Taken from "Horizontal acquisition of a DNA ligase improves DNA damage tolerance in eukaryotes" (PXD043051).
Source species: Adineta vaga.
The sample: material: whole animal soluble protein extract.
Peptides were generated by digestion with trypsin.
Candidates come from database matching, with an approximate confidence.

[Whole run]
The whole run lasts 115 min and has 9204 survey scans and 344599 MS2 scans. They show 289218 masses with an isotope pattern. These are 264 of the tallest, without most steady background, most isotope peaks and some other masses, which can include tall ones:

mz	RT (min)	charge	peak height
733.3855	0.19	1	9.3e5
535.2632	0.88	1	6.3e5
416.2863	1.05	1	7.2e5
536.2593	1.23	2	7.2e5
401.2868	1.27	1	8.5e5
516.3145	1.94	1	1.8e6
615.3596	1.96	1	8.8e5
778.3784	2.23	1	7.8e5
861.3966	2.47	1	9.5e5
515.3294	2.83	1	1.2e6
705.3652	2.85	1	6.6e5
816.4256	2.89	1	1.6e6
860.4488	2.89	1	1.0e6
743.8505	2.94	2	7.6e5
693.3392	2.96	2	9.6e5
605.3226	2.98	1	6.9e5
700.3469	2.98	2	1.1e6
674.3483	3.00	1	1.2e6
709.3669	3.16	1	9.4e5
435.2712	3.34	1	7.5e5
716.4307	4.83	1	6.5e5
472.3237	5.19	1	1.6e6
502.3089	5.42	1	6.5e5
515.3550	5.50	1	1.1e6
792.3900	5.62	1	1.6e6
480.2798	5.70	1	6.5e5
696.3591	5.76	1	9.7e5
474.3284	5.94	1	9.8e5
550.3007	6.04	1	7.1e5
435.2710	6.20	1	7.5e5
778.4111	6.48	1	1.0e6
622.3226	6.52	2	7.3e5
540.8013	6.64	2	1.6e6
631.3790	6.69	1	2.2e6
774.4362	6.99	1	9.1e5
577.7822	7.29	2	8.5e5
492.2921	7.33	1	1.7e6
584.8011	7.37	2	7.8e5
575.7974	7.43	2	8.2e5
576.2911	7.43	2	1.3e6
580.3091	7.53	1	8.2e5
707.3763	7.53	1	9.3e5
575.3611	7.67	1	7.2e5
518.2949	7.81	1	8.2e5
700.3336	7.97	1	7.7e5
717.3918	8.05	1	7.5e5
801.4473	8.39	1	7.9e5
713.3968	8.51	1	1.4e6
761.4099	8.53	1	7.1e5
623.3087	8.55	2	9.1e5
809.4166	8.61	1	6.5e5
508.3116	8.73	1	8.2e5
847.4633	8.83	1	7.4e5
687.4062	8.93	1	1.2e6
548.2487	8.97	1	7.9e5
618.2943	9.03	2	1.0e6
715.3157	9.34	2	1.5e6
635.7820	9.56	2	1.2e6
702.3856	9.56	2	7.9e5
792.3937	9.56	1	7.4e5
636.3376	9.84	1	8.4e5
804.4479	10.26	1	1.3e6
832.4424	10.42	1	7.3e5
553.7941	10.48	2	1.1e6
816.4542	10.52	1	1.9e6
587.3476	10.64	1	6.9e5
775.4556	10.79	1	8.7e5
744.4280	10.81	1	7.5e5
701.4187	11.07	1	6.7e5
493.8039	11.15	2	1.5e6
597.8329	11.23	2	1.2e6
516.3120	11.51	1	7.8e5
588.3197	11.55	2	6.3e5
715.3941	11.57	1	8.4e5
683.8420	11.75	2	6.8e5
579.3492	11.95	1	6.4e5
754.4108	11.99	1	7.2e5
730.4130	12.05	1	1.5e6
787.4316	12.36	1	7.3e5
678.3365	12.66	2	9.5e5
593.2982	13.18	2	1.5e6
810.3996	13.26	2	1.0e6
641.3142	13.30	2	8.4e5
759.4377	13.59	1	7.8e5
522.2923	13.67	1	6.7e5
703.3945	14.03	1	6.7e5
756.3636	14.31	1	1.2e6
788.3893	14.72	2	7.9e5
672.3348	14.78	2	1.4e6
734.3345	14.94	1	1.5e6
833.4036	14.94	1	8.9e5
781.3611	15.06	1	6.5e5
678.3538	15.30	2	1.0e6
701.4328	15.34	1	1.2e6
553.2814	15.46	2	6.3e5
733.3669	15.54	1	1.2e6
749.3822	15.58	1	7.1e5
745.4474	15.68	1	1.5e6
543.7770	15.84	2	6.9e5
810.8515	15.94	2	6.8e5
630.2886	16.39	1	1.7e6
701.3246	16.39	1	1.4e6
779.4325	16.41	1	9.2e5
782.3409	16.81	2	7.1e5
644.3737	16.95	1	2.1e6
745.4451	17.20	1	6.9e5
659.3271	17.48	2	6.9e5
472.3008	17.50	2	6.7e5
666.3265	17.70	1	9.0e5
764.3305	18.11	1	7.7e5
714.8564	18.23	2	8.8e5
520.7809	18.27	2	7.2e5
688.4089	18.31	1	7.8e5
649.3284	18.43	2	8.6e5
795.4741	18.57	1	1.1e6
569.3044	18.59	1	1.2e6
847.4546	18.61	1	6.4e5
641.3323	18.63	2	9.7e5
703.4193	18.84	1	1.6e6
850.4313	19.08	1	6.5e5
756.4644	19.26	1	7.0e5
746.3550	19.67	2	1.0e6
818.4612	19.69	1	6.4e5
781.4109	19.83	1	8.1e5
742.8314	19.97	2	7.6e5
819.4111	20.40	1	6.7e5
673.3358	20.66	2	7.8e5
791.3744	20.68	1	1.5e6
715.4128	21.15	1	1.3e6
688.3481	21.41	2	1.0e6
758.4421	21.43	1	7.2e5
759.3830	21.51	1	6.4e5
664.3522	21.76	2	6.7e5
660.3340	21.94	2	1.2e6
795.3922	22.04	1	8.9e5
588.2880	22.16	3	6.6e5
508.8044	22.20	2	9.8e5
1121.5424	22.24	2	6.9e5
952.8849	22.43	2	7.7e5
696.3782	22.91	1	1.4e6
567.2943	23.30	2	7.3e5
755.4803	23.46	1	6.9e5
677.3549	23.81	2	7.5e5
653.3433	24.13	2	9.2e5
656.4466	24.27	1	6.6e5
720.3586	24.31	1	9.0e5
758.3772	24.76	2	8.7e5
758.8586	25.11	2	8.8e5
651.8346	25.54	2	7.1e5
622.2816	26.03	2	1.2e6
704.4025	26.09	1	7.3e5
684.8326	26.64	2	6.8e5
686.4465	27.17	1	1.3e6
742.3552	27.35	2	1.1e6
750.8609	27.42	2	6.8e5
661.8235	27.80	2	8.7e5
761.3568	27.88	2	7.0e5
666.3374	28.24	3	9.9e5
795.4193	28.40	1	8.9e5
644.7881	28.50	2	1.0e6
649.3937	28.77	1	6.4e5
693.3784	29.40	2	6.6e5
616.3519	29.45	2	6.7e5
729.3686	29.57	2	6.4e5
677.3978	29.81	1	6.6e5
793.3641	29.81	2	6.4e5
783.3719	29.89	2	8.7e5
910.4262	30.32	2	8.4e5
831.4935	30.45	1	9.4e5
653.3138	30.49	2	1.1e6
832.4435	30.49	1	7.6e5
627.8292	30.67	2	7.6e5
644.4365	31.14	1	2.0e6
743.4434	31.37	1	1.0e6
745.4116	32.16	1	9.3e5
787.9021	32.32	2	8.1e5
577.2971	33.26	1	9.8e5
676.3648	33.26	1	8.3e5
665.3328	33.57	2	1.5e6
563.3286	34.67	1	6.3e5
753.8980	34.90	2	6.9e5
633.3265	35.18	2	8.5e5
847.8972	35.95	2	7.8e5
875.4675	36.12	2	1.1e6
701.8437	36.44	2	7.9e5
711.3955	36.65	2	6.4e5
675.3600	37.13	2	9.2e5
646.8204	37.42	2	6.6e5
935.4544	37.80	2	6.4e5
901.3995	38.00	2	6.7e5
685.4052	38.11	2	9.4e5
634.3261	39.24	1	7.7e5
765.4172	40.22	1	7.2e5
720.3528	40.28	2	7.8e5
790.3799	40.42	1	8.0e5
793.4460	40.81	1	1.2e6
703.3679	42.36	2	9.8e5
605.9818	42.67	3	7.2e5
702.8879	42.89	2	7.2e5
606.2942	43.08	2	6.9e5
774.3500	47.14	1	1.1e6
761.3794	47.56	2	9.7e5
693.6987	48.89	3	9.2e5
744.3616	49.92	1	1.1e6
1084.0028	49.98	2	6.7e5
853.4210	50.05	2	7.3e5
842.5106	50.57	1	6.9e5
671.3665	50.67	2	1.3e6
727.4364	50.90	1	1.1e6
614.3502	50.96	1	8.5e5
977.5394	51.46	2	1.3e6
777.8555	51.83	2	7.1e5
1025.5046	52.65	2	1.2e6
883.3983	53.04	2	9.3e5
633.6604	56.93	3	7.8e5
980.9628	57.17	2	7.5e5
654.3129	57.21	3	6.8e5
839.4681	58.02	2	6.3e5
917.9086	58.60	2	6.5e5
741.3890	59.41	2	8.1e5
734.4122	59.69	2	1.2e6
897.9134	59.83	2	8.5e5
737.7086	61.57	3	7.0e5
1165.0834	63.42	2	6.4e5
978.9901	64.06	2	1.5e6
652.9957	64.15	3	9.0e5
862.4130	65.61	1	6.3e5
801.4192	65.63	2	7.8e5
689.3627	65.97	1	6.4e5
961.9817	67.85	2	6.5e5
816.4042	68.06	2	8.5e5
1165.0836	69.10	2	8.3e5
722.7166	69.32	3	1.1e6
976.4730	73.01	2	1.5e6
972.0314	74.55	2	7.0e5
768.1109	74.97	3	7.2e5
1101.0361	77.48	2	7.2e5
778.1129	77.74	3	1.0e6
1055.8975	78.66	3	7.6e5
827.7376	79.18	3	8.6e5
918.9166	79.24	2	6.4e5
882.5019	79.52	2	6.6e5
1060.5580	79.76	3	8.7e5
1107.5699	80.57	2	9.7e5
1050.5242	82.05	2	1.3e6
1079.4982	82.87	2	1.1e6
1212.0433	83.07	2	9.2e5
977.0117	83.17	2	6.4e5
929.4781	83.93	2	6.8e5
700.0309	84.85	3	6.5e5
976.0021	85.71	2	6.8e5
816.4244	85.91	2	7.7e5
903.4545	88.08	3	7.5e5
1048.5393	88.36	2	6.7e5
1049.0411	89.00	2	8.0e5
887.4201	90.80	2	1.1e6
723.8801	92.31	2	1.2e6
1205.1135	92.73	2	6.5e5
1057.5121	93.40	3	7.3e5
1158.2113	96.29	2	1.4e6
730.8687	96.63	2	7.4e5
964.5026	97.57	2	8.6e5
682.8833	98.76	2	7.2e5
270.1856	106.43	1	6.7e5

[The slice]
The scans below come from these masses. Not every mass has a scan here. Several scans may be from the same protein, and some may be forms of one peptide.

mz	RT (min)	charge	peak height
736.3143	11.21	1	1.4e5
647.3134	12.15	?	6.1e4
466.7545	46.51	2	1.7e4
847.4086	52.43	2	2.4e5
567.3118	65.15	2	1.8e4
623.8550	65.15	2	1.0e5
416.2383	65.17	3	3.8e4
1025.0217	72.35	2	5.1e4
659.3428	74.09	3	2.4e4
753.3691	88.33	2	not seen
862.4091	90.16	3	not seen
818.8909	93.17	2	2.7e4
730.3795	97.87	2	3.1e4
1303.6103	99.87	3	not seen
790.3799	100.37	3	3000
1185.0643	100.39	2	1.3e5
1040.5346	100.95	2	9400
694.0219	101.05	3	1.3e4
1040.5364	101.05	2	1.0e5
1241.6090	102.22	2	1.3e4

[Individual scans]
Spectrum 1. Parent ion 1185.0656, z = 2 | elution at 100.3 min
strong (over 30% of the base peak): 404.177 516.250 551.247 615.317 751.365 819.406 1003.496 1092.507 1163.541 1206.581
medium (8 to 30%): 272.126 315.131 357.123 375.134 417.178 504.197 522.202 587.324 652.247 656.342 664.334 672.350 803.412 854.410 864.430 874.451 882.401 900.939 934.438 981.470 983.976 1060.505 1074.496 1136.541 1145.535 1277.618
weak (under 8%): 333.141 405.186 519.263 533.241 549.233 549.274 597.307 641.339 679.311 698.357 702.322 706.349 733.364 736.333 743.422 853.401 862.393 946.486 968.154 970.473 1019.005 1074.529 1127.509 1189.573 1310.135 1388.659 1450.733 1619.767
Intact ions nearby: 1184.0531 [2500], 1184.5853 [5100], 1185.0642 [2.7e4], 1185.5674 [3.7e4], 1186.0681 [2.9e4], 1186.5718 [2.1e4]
Peak assignments:
y3 +EGQ	333.14
y4 +A	404.18
y5 +F	551.25
y6 +L	664.33
y7 +S	751.37
y8 +M	882.40
y9 +V	981.47
y11 +PQ	1206.58
y12 +A	1277.62
b4	417.18
b5 +V	516.25
b6 +V	615.32
b7 +G	672.35
b8 +F	819.41
b9 +D	934.44
b11 +SA	1092.51
b12 +A	1163.54
b14 +PQ	1388.66
y3-H2O	315.13
y5-H2O	533.24
y11-NH3	1189.57
b6-H2O	597.31
b11-H2O	1074.50
b12-H2O	1145.54
a6	587.32
internal PQVMSL	656.34
Sequences that fit:
1. GMLDVVGFDSAAPQVMSLFAEGQ (99%)

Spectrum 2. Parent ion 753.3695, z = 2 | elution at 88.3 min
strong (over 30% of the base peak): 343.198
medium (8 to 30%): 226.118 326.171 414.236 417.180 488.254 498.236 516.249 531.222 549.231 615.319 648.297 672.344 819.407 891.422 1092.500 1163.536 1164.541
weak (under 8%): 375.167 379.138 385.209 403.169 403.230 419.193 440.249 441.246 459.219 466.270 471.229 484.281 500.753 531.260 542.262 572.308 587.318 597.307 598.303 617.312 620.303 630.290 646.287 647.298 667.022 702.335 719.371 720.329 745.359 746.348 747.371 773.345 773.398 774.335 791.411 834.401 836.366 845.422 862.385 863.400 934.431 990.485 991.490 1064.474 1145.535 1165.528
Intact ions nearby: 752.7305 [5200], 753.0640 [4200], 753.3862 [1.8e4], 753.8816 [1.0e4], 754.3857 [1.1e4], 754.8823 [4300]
Compared with scan 1, the neutral mass is about 863.39 Da lighter. Recurring here: that scan's b4, b5, b6, b7, b8, b9, b11 and b12. Moved by the same mass: scan 1's y11 to 343.20 (y3 here), y12 to 414.24 (y4 here).
Peak assignments:
y3 +PQV	343.20
y4 +A	414.24
y6 +SA	572.31
y8 +FD	834.40
y9 +G	891.42
y10 +V	990.49
b4	417.18
b5 +V	516.25
b6 +V	615.32
b7 +G	672.34
b8 +F	819.41
b9 +D	934.43
b11 +SA	1092.50
b12 +A	1163.54
y3-NH3	326.17
b5-H2O	498.24
b6-H2O	597.31
b12-H2O	1145.54
a5	488.25
a6	587.32
a8	791.41
internal PQ	226.12
internal VGFD	419.19
b12 isotope	1164.54
Sequences that fit:
1. GMLDVVGFDSAAPQV (99%)

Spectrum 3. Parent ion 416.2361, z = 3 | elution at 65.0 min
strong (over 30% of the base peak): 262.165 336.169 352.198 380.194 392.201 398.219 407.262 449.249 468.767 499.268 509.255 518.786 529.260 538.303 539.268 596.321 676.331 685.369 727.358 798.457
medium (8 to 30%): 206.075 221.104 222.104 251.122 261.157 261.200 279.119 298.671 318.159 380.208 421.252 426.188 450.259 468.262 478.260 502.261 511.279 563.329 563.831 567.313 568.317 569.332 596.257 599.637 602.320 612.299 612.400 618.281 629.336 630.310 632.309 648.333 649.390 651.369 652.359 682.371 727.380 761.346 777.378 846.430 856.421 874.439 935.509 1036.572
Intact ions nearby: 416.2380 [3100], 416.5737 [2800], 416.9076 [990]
Peak assignments:
y3 +FIK	407.26
y4 +M	538.30
y5 +F	685.37
y6 +L	798.46
y7 +H	935.51
y7++	468.26
y8 +T	1036.57
y8++	518.79
y9++ +P	567.31
b4	449.25
a4	421.25
internal PTH	336.17
internal THL	352.20
internal LFM	392.20
internal HLF	398.22
internal THLF	499.27
internal HLFM	529.26
internal LFMF	539.27
internal PTHLF	596.32
internal PTHLFM	727.36
Sequences that fit:
1. IPTHLFMFIK (90%)

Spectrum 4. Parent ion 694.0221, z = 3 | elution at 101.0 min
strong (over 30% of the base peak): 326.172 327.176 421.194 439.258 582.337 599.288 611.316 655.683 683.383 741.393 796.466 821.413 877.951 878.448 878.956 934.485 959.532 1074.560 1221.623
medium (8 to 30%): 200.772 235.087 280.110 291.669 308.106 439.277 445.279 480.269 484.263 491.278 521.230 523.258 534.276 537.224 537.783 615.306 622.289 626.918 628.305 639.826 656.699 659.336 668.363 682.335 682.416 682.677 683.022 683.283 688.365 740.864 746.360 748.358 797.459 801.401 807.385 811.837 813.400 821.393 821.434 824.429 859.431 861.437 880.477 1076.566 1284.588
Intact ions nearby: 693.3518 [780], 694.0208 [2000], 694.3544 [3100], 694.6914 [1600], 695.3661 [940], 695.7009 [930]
Peak assignments:
y4	445.28
y5 +H	582.34
y5++	291.67
y6 +T	683.38
y7 +I	796.47
y8 +Y	959.53
y8++	480.27
y9 +D	1074.56
y9++	537.78
y10 +F	1221.62
y10++	611.32
y12++ +FL	741.39
y13++ +C[+57.0215]	821.41
y14++ +L	877.95
y15++ +L	934.49
y16+++ +P	655.68
b3 +DPL	326.17
b4 +L	439.26
b5 +C[+57.0215]	599.29
b6 +F	746.36
b7 +L	859.43
b10 +FDY	1284.59
y11-NH3++	659.34
internal C[+57.0215]F-CO	280.11
internal C[+57.0215]F	308.11
internal LC[+57.0215]F	421.19
internal FLFD	523.26
internal LLC[+57.0215]F	534.28
y14++ isotope	878.45
y14++ 2nd isotope	878.96
Sequences that fit:
1. DPLLC[+57.0215]FLFDYITHGLAK[+57.0215] (50%)
2. DPLLC[+57.0215]FLFDYITH[+57.0215]GLAK (15%)
3. something unlisted (35%)

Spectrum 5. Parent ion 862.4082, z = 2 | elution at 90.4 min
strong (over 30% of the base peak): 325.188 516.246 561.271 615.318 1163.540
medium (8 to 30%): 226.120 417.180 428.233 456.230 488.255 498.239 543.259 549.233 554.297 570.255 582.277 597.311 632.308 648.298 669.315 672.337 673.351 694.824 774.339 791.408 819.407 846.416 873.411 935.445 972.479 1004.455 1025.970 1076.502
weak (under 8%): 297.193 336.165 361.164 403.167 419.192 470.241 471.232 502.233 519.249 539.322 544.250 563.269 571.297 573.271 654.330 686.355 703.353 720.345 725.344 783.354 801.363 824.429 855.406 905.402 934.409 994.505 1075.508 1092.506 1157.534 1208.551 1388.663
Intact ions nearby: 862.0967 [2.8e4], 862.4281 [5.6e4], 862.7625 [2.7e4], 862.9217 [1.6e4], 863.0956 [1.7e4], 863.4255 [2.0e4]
Relative to scan 2, this peptide measures about 218.08 Da heavier. Recurring here: that scan's b4, b5, b6, b7, b8, b11 and b12. Moved by the same mass: that scan's y3 to 561.27 (y5 here), y4 to 632.31 (y6 here), y10 to 1208.55 (y12 here).
Peak assignments:
y5	561.27
y6 +A	632.31
y7 +A	703.35
y9 +DS	905.40
y12 +VGF	1208.55
b4	417.18
b5 +V	516.25
b6 +V	615.32
b7 +G	672.34
b8 +F	819.41
b11 +DSA	1092.51
b12 +A	1163.54
b14 +PQ	1388.66
y5-H2O	543.26
y5-NH3	544.25
b5-H2O	498.24
b6-H2O	597.31
b7-H2O	654.33
a5	488.26
a8	791.41
internal PQ	226.12
internal PQV	325.19
internal VGFD	419.19
internal PQVM	456.23
Sequences that fit:
1. GMLDVVGFDSAAPQVMS (99%)

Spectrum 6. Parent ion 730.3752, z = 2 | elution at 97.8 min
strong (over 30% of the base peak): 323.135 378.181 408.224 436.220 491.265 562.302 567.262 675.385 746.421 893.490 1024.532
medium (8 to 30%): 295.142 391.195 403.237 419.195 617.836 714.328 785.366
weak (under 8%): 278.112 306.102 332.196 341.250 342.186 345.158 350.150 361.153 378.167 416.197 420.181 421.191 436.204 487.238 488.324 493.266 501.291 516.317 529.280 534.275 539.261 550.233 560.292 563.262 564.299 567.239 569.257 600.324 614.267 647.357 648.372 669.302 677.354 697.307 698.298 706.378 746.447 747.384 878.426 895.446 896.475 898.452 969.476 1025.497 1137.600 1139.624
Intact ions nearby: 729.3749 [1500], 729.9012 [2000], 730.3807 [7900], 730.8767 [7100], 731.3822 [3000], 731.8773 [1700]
Peak assignments:
y3 +C[+57.0215]AK	378.18
y4 +L	491.27
y5 +A	562.30
y6 +L	675.39
y7 +A	746.42
y8 +F	893.49
y9 +M	1024.53
y11++ +PI	617.84
b3 +[-17.0265]-QNP	323.14
b4 +I	436.22
b5 +M	567.26
b6 +F	714.33
b7 +A	785.37
b8 +L	898.45
y3-NH3	361.15
b4-NH3	419.20
b5-NH3	550.23
b6-NH3	697.31
a3	295.14
a4	408.22
a5	539.26
internal FAL	332.20
internal PIM	342.19
internal ALC[+57.0215]	345.16
internal FALA	403.24
internal ALC[+57.0215]A	416.20
internal PIMFA	560.29
Sequences that fit:
1. [-17.0265]-QNPIMFALALC[+57.0215]AK (99%)

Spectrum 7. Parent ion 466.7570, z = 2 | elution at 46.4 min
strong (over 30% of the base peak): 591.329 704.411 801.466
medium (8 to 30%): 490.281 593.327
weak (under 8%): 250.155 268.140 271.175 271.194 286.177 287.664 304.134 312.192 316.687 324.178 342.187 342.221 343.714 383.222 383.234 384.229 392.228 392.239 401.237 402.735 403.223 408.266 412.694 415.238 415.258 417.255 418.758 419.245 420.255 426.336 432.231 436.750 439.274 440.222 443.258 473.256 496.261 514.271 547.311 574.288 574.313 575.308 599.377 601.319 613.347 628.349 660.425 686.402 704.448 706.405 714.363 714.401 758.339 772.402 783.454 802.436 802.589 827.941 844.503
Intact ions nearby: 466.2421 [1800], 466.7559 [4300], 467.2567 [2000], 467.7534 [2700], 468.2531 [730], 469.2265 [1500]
Peak assignments:
y3 +MIR	419.25
y4 +A	490.28
y5 +T	591.33
y6 +L	704.41
y7 +P	801.47
y7++	401.24
b3 +MPL	342.19
b5 +TA	514.27
y2-NH3	271.18
y4-NH3	473.26
y6-H2O	686.40
y7-H2O	783.45
y7-H2O++	392.23
b3-H2O	324.18
b5-H2O	496.26
internal LTA	286.18
internal TAM	304.13
internal PLT	312.19
Sequences that fit:
1. MPLTAMIR (99%)

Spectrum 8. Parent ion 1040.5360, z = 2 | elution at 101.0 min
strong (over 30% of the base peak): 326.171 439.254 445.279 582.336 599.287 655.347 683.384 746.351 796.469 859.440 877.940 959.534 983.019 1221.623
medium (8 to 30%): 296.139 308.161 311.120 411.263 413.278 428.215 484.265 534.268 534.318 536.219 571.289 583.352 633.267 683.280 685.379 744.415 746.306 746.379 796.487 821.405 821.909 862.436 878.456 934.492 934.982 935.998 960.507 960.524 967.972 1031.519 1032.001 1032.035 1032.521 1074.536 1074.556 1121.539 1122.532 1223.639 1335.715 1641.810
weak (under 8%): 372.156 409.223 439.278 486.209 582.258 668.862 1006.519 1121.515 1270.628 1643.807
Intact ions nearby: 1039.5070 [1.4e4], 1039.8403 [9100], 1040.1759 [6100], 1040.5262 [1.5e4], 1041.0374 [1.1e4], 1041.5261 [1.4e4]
Peak assignments:
y4	445.28
y5 +H	582.34
y6 +T	683.38
y7 +I	796.47
y8 +Y	959.53
y9 +D	1074.56
y10 +F	1221.62
y13 +C[+57.0215]FL	1641.81
y13++	821.41
y14++ +L	877.94
y15++ +L	934.49
y16++ +P	983.02
b3 +DPL	326.17
b4 +L	439.25
b5 +C[+57.0215]	599.29
b6 +F	746.35
b7 +L	859.44
b8 +F	1006.52
b9 +D	1121.54
b3-H2O	308.16
a4	411.26
a5	571.29
parent-H2O++	1031.52
internal ITHG	409.22
internal PLLC[+57.0215]FL	744.42
y13++ isotope	821.91
Sequences that fit:
1. DPLLC[+57.0215]FLFDYITHGLAK[+57.0215] (50%)
2. DPLLC[+57.0215]FLFDYITH[+57.0215]GLAK (10%)
3. something unlisted (40%)

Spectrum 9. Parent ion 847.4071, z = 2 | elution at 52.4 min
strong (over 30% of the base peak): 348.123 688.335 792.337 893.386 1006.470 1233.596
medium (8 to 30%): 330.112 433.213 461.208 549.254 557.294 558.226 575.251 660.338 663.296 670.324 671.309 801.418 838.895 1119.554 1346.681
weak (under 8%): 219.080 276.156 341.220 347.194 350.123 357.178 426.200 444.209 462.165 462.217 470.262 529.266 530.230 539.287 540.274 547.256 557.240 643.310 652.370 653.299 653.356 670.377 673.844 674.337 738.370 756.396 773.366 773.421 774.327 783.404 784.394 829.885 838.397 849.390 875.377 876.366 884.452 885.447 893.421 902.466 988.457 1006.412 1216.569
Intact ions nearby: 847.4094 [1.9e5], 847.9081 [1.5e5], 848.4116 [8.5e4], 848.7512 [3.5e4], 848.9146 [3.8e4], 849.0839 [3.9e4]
Peak assignments:
y2 +EK	276.16
y3 +A	347.19
y4 +D	462.22
y5 +S	549.25
y6 +N	663.30
y7 +E	792.34
y8 +T	893.39
y9 +L	1006.47
y10 +L	1119.55
y11 +N	1233.60
y12 +I	1346.68
y12++	673.84
y13++ +E	738.37
b2 +MS	219.08
b3 +E	348.12
b4 +I	461.21
b5 +N	575.25
b6 +L	688.34
b7 +L	801.42
b8 +T	902.47
y4-H2O	444.21
y7-H2O	774.33
y8-H2O	875.38
y8-NH3	876.37
y9-H2O	988.46
y11-NH3	1216.57
y14-NH3++	773.37
b3-H2O	330.11
b5-H2O	557.24
b5-NH3	558.23
b6-H2O	670.32
b6-NH3	671.31
b7-H2O	783.40
b7-NH3	784.39
b8-H2O	884.45
b8-NH3	885.45
a4	433.21
a5	547.26
a6	660.34
a7	773.42
parent-H2O++	838.40
parent-NH3++	838.90
internal INL	341.22
internal EIN	357.18
internal EINL	470.26
Sequences that fit:
1. MSEINLLTENSDAEK (99%)

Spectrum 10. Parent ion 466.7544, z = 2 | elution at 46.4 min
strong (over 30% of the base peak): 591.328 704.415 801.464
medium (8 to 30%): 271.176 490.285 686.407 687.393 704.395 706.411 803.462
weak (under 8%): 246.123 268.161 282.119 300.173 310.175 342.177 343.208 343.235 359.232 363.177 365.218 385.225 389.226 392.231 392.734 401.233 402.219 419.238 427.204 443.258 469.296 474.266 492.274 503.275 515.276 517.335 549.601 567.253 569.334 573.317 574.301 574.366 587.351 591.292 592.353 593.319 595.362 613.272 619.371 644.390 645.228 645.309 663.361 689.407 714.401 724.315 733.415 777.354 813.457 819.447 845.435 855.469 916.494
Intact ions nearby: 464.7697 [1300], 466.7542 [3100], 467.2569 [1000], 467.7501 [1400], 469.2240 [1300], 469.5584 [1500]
The same precursor as scan 7 and at about the same time. Recurring here: scan 7's y3, y4, y5, y6, y7 and y7++.
Peak assignments:
y3 +MIR	419.24
y4 +A	490.29
y5 +T	591.33
y6 +L	704.42
y7 +P	801.46
y7++	401.23
b6	645.31
y2-NH3	271.18
y3-NH3	402.22
y5-H2O	573.32
y5-NH3	574.30
y6-H2O	686.41
y6-NH3	687.39
y7-H2O++	392.23
Sequences that fit:
1. MPLTAMIR (99%)

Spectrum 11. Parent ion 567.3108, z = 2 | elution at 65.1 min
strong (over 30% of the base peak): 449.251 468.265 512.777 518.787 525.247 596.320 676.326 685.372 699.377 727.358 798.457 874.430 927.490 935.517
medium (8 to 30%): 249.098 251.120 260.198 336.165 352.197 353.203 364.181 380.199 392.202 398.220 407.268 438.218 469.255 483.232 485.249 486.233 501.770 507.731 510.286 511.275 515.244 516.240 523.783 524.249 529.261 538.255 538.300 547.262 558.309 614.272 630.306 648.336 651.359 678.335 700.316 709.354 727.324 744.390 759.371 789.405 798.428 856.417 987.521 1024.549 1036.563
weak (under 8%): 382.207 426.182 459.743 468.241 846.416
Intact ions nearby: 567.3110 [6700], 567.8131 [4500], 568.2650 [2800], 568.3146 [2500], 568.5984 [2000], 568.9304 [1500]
Relative to scan 3, the neutral mass is about 113.08 Da lighter. The two peak together, so the shorter may have broken off the longer in the ion source. The peaks in common include scan 3's y3, y4, y5, y6, y7, y7++, y8 and y8++. Shifted by that mass: that scan's b4 to 336.17 (b3 here).
Peak assignments:
y2 +IK	260.20
y3 +F	407.27
y4 +M	538.30
y5 +F	685.37
y6 +L	798.46
y7 +H	935.52
y7++	468.27
y8 +T	1036.56
y8++	518.79
b3 +PTH	336.17
b4 +L	449.25
b5 +F	596.32
b6 +M	727.36
b6++	364.18
b7 +F	874.43
b8 +I	987.52
y7-NH3++	459.74
b6-H2O	709.35
b7-H2O	856.42
b8-H2O++	485.25
parent-H2O++	558.31
internal THL	352.20
internal LFM	392.20
internal HLF	398.22
internal FMF	426.18
internal HLFM	529.26
Sequences that fit:
1. PTHLFMFIK (99%)

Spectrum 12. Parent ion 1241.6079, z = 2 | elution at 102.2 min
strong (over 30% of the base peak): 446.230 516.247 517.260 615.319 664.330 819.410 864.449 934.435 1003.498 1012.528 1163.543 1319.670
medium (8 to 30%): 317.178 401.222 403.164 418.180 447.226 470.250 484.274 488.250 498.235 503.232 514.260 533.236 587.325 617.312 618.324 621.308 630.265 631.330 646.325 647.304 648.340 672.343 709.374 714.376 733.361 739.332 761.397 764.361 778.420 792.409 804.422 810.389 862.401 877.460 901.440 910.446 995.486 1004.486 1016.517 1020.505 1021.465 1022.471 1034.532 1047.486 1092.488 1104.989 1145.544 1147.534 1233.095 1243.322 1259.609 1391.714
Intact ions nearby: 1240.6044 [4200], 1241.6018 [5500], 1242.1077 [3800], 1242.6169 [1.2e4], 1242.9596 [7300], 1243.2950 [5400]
Relative to scan 1, the neutral mass is about 113.08 Da heavier. The peaks in common include that scan's b5, b6, b7, b8, b9, b11 and b12. Shifted by that mass: scan 1's y3 to 446.23 (y4 here), y4 to 517.26 (y5 here), y5 to 664.33 (y6 here), y7 to 864.45 (y8 here), y8 to 995.49 (y9 here).
Peak assignments:
y3 +GQI	317.18
y4 +E	446.23
y5 +A	517.26
y6 +F	664.33
y8 +SL	864.45
y9 +M	995.49
y12 +PQV	1319.67
b5	516.25
b6 +V	615.32
b7 +G	672.34
b8 +F	819.41
b9 +D	934.44
b10 +S	1021.47
b11 +A	1092.49
b12 +A	1163.54
y6-H2O	646.33
y6-NH3	647.30
b5-H2O	498.24
b12-H2O	1145.54
a5	488.25
a6	587.33
parent-NH3++	1233.10
b10 isotope	1022.47
Sequences that fit:
1. GMLDVVGFDSAAPQVMSLFAEGQI (99%)

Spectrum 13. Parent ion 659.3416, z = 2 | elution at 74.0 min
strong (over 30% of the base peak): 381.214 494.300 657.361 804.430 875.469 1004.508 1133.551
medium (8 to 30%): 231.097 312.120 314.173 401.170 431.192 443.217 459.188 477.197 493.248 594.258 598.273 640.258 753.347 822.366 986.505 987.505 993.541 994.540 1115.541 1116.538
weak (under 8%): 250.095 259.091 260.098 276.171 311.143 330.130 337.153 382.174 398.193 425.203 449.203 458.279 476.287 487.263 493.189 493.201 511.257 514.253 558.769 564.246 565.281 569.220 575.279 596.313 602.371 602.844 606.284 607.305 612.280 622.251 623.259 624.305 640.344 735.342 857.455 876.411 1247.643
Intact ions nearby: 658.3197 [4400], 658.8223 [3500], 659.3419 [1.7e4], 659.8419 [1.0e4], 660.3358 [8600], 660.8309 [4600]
Peak assignments:
y3 +SFK	381.21
y4 +L	494.30
y5 +Y	657.36
y6 +F	804.43
y7 +A	875.47
y8 +E	1004.51
y9 +E	1133.55
b3 +ALE	314.17
b4 +E	443.22
b5 +A	514.25
y2-H2O	276.17
y4-H2O	476.29
y5-NH3	640.34
y7-H2O	857.46
y8-H2O	986.51
y9-H2O	1115.54
y9-NH3	1116.54
y9-NH3++	558.77
b4-H2O	425.20
internal EE-CO	231.10
internal EE	259.09
internal EEA-H2O	312.12
internal EEA	330.13
internal AFY	382.17
internal EEAF	477.20
internal FYLS	511.26
y8-H2O isotope	987.51
Sequences that fit:
1. ALEEAFYLSFK (99%)

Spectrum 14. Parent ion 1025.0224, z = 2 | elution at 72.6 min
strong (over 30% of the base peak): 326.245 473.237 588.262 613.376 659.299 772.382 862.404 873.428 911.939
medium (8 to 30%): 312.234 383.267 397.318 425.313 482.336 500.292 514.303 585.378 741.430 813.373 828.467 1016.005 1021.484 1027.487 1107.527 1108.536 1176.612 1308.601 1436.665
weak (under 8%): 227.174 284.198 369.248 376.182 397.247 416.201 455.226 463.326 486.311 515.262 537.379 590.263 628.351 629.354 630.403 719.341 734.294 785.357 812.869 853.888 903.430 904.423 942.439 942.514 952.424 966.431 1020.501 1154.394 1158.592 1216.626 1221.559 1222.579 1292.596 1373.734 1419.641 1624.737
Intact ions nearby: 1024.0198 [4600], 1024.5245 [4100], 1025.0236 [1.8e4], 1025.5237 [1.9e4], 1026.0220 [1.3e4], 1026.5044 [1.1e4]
Peak assignments: -
Sequences that fit: unidentified

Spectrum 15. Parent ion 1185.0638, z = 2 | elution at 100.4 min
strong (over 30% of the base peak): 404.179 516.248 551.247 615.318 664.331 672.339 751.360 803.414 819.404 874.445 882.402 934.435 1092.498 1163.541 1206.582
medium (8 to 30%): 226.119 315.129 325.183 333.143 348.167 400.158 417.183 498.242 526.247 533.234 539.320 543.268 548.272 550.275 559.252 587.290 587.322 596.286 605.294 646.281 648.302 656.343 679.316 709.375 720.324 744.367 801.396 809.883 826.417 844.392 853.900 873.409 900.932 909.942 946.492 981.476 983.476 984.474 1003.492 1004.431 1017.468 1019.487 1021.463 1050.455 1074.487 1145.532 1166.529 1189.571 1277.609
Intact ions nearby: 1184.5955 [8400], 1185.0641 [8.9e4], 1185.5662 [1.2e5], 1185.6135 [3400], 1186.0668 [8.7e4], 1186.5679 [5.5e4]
The same precursor as scan 1 and at about the same time. The peaks in common include scan 1's y4, y5, y6, y7, y8, y9, y11 and y12.
Peak assignments:
y3 +EGQ	333.14
y4 +A	404.18
y5 +F	551.25
y6 +L	664.33
y7 +S	751.36
y8 +M	882.40
y9 +V	981.48
y11 +PQ	1206.58
y12 +A	1277.61
b4	417.18
b5 +V	516.25
b6 +V	615.32
b7 +G	672.34
b8 +F	819.40
b9 +D	934.44
b10 +S	1021.46
b11 +A	1092.50
b12 +A	1163.54
y3-H2O	315.13
y5-H2O	533.23
b5-H2O	498.24
b8-H2O	801.40
b11-H2O	1074.49
b12-H2O	1145.53
a6	587.32
internal PQ	226.12
internal PQVMSL	656.34
Sequences that fit:
1. GMLDVVGFDSAAPQVMSLFAEGQ (99%)

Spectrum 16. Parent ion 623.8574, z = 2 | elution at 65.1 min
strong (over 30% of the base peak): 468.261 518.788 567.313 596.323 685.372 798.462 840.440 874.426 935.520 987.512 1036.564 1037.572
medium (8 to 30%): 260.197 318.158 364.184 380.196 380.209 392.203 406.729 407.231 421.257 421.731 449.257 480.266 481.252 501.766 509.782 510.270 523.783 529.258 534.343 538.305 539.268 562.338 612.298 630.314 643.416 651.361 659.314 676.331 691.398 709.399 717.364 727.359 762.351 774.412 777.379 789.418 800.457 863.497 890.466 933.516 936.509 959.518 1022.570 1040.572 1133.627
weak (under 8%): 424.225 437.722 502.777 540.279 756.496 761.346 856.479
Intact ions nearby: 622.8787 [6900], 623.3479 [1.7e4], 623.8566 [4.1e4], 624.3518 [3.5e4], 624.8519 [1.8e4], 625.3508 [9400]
The same neutral mass as scan 3, at another charge and at about the same time. The peaks in common include scan 3's y4, y5, y6, y7, y7++, y8, y8++ and y9++.
Peak assignments:
y2 +IK	260.20
y4 +MF	538.31
y5 +F	685.37
y6 +L	798.46
y7 +H	935.52
y7++	468.26
y8 +T	1036.56
y8++	518.79
y9 +P	1133.63
y9++	567.31
b4	449.26
b5 +L	562.34
b6 +F	709.40
b7 +M	840.44
b8 +F	987.51
y8-H2O++	509.78
y8-NH3++	510.27
b6-H2O	691.40
a4	421.26
a5	534.34
a8	959.52
internal LFM	392.20
internal HLFM	529.26
internal LFMF	539.27
internal PTHLF	596.32
internal PTHLFM	727.36
y8 isotope	1037.57
Sequences that fit:
1. IPTHLFMFIK (99%)

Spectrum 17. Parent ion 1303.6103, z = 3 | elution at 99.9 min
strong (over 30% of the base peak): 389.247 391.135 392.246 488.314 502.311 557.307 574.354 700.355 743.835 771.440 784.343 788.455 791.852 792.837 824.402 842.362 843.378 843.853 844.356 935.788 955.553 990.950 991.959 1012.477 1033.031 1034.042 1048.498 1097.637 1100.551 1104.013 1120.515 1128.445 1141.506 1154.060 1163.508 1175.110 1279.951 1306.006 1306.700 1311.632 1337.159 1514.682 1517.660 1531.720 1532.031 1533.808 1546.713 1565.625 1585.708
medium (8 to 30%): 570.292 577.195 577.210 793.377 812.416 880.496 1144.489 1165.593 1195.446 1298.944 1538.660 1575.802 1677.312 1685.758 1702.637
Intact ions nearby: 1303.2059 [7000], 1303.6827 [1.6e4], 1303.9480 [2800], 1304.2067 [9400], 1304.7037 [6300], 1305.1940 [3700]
Peak assignments:
y3 +TLR	389.25
y4 +V	488.31
y15	1685.76
y15++	843.38
y18++ +PSI	991.96
y29++	1517.66
b5	574.35
b7 +DV	788.46
y14-NH3++	784.34
Sequences that fit:
1. YLLALDVSGSMSC[+57.0215]GTINGSPSITPAVGSC[+57.0215]AM[+15.9949]C[+57.0215]M[+15.9949]VTLR (60%)
2. something unlisted (40%)

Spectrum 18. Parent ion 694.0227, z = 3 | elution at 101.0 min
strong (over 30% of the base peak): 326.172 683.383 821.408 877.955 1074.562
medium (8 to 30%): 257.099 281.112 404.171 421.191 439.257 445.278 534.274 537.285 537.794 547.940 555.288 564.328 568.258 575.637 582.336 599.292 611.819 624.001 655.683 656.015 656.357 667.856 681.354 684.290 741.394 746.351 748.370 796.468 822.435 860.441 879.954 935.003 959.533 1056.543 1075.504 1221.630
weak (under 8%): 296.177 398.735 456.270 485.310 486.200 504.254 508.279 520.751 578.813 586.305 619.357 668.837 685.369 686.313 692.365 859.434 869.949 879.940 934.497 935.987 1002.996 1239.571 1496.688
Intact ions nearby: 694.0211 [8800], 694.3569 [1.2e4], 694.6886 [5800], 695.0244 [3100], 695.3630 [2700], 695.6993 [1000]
Peak assignments:
y4	445.28
y5 +H	582.34
y6 +T	683.38
y7 +I	796.47
y7++	398.74
y8 +Y	959.53
y9 +D	1074.56
y10 +F	1221.63
y11++ +L	667.86
y12++ +F	741.39
y13++ +C[+57.0215]	821.41
y14++ +L	877.96
y15++ +L	934.50
y16+++ +P	655.68
b3 +DPL	326.17
b4 +L	439.26
b5 +C[+57.0215]	599.29
b6 +F	746.35
b7 +L	859.43
y9-H2O	1056.54
internal LC[+57.0215]F	421.19
internal LLC[+57.0215]F	534.27
internal C[+57.0215]FLF	568.26
y16+++ isotope	656.02
y15++ isotope	935.00
Sequences that fit:
1. DPLLC[+57.0215]FLFDYITHGLAK[+57.0215] (55%)
2. DPLLC[+57.0215]FLFDYITH[+57.0215]GLAK (10%)
3. something unlisted (35%)

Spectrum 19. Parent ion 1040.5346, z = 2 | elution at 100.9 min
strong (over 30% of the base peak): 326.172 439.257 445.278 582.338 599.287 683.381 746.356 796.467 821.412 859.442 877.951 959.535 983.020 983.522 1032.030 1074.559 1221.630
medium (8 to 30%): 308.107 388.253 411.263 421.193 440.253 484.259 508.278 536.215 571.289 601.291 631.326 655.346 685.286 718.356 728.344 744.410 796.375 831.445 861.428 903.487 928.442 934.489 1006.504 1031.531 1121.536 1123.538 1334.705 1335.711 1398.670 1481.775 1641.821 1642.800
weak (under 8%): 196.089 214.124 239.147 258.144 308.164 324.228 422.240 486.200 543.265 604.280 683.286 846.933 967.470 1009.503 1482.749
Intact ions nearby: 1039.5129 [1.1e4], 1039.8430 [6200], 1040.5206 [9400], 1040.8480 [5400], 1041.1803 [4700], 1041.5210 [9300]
Peak assignments:
y3 +LAK[+57.0215]	388.25
y4 +G	445.28
y5 +H	582.34
y6 +T	683.38
y7 +I	796.47
y8 +Y	959.54
y9 +D	1074.56
y10 +F	1221.63
y11 +L	1334.71
y12 +F	1481.78
y13 +C[+57.0215]	1641.82
y13++	821.41
y14++ +L	877.95
y15++ +L	934.49
y16++ +P	983.02
b3 +DPL	326.17
b4 +L	439.26
b5 +C[+57.0215]	599.29
b6 +F	746.36
b7 +L	859.44
b8 +F	1006.50
b9 +D	1121.54
y2-NH3	258.14
b3-H2O	308.16
b6-H2O	728.34
a4	411.26
a5	571.29
a6	718.36
a7	831.45
parent-H2O++	1031.53
parent-NH3++	1032.03
internal C[+57.0215]F	308.11
internal PLL	324.23
internal LC[+57.0215]F	421.19
internal PLLC[+57.0215]	484.26
internal PLLC[+57.0215]F	631.33
internal PLLC[+57.0215]FL	744.41
y16++ isotope	983.52
Sequences that fit:
1. DPLLC[+57.0215]FLFDYITHGLAK[+57.0215] (45%)
2. DPLLC[+57.0215]FLFDYITH[+57.0215]GLAK (10%)
3. something unlisted (45%)

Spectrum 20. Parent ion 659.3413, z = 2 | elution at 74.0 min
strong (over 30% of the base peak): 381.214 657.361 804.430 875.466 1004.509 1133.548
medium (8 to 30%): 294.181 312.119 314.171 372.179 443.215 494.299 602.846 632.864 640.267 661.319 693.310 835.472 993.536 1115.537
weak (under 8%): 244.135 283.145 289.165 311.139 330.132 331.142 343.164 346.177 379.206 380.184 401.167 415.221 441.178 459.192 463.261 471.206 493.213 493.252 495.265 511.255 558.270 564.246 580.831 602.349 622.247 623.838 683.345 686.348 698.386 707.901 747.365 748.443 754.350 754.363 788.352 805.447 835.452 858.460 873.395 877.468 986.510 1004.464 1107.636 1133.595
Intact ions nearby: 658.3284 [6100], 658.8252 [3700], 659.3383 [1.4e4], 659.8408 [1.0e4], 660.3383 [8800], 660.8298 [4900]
The same precursor as scan 13 and at about the same time. Shared peaks include that scan's b4, y3, y4, y5, y6, y7, y8 and y9.
Peak assignments:
y2 +FK	294.18
y3 +S	381.21
y4 +L	494.30
y5 +Y	657.36
y6 +F	804.43
y7 +A	875.47
y8 +E	1004.51
y9 +E	1133.55
b3 +ALE	314.17
b4 +E	443.22
b6 +AF	661.32
y9-H2O	1115.54
y9-H2O++	558.27
a4	415.22
internal FY-CO	283.15
internal FY	311.14
internal EEA-H2O	312.12
internal EEA	330.13
internal LEE	372.18
internal FYLS	511.26
Sequences that fit:
1. ALEEAFYLSFK (99%)

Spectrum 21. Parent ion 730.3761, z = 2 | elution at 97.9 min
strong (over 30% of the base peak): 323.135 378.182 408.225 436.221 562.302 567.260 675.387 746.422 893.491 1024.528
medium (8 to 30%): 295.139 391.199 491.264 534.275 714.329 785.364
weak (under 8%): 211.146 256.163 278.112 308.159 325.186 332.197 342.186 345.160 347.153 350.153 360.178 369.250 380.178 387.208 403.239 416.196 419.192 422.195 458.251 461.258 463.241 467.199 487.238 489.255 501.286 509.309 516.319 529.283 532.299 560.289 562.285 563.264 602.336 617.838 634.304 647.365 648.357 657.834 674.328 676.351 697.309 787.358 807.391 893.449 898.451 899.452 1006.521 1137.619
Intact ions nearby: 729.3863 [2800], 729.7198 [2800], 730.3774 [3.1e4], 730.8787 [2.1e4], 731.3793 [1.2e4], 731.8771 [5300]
The same precursor as scan 6 and at about the same time. Shared peaks include that scan's y3, y4, y5, y6, y7, y8, y9 and y11++.
Peak assignments:
y3 +C[+57.0215]AK	378.18
y4 +L	491.26
y5 +A	562.30
y6 +L	675.39
y7 +A	746.42
y8 +F	893.49
y9 +M	1024.53
y10 +I	1137.62
y11++ +P	617.84
b3 +[-17.0265]-QNP	323.14
b4 +I	436.22
b5 +M	567.26
b6 +F	714.33
b7 +A	785.36
b8 +L	898.45
b4-NH3	419.19
b6-NH3	697.31
a3	295.14
a4	408.23
internal PI	211.15
internal ALA	256.16
internal NPI	325.19
internal FAL	332.20
internal PIM	342.19
internal ALC[+57.0215]	345.16
internal MFA	350.15
internal ALAL	369.25
internal ALC[+57.0215]A	416.20
internal IMFA	463.24
internal PIMF	489.26
internal PIMFA	560.29
Sequences that fit:
1. [-17.0265]-QNPIMFALALC[+57.0215]AK (99%)

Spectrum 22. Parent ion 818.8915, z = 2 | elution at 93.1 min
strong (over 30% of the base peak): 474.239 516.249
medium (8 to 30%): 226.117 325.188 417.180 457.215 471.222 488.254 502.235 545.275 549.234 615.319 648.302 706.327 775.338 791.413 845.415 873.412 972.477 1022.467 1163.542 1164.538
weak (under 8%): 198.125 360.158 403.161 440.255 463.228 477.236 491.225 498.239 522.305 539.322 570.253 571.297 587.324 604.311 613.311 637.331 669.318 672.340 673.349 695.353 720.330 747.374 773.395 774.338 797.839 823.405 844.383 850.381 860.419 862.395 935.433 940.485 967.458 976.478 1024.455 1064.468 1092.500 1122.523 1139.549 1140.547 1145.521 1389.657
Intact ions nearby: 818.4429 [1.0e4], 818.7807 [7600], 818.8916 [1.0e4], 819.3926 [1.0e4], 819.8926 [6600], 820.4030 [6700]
Relative to scan 5, this peptide measures about 87.03 Da lighter. Shared peaks include scan 5's b4, b5, b6, b7, b11 and b12. Moved by the same mass: that scan's y5 to 474.24 (y4 here), y6 to 545.28 (y5 here).
Peak assignments:
y4	474.24
y5 +A	545.28
y10	1022.47
b4	417.18
b5 +V	516.25
b6 +V	615.32
b7 +G	672.34
b11	1092.50
b12 +A	1163.54
y3-NH3	360.16
y4-NH3	457.22
b5-H2O	498.24
b12-H2O	1145.52
a5	488.25
a6	587.32
internal PQ-CO	198.13
internal PQ	226.12
internal PQV	325.19
b12 isotope	1164.54
Sequences that fit:
1. GMLDVVGFDSAAPQVM (90%)

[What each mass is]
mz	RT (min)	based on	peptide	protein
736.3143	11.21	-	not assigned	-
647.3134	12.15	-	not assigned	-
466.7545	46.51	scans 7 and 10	MPLTAMIR	TROVE domain-containing protein (A0A814VK62)
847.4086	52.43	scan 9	MSEINLLTENSDAEK	TROVE domain-containing protein (A0A814VK62)
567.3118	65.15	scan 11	PTHLFMFIK	TROVE domain-containing protein (A0A814VK62)
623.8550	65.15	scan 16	IPTHLFMFIK	TROVE domain-containing protein (A0A814VK62)
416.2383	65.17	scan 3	IPTHLFMFIK	TROVE domain-containing protein (A0A814VK62)
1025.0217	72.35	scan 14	not assigned	-
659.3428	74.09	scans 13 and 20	ALEEAFYLSFK	TROVE domain-containing protein (A0A814VK62)
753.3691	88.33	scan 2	GMLDVVGFDSAAPQV	TROVE domain-containing protein (A0A814VK62)
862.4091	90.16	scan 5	GMLDVVGFDSAAPQVMS	TROVE domain-containing protein (A0A814VK62)
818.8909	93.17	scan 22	GMLDVVGFDSAAPQVM	TROVE domain-containing protein (A0A814VK62)
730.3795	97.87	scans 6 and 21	[-17.0265]-QNPIMFALALC[+57.0215]AK	TROVE domain-containing protein (A0A814VK62)
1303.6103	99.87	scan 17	YLLALDVSGSMSC[+57.0215]GTINGSPSITPAVGSC[+57.0215]AM[+15.9949]C[+57.0215]M[+15.9949]VTLR (uncertain)	TROVE domain-containing protein (A0A814VK62), if the peptide is right
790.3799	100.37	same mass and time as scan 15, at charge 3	GMLDVVGFDSAAPQVMSLFAEGQ	TROVE domain-containing protein (A0A814VK62)
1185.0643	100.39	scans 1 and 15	GMLDVVGFDSAAPQVMSLFAEGQ	TROVE domain-containing protein (A0A814VK62)
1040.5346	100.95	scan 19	DPLLC[+57.0215]FLFDYITHGLAK[+57.0215] (only a guess)	TROVE domain-containing protein (A0A814VK62), if the peptide is right
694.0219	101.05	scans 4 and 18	DPLLC[+57.0215]FLFDYITHGLAK[+57.0215] (uncertain)	TROVE domain-containing protein (A0A814VK62), if the peptide is right
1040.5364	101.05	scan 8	DPLLC[+57.0215]FLFDYITHGLAK[+57.0215] (uncertain)	TROVE domain-containing protein (A0A814VK62), if the peptide is right
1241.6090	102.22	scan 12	GMLDVVGFDSAAPQVMSLFAEGQI	TROVE domain-containing protein (A0A814VK62)

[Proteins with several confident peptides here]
- Scans 1, 2, 3, 5, 6, 7, 9, 10, 11, 12, 13, 15, 16, 20, 21 and 22: 11 peptides of TROVE domain-containing protein (OKA104_LOCUS18860, A0A814VK62, Adineta steineri). These scans cover residues 90-102, 122-131, 307-314, 319-333, 383-393 and 549-572 of its 572 residues. Scans 4, 8, 17, 18 and 19 may belong here too.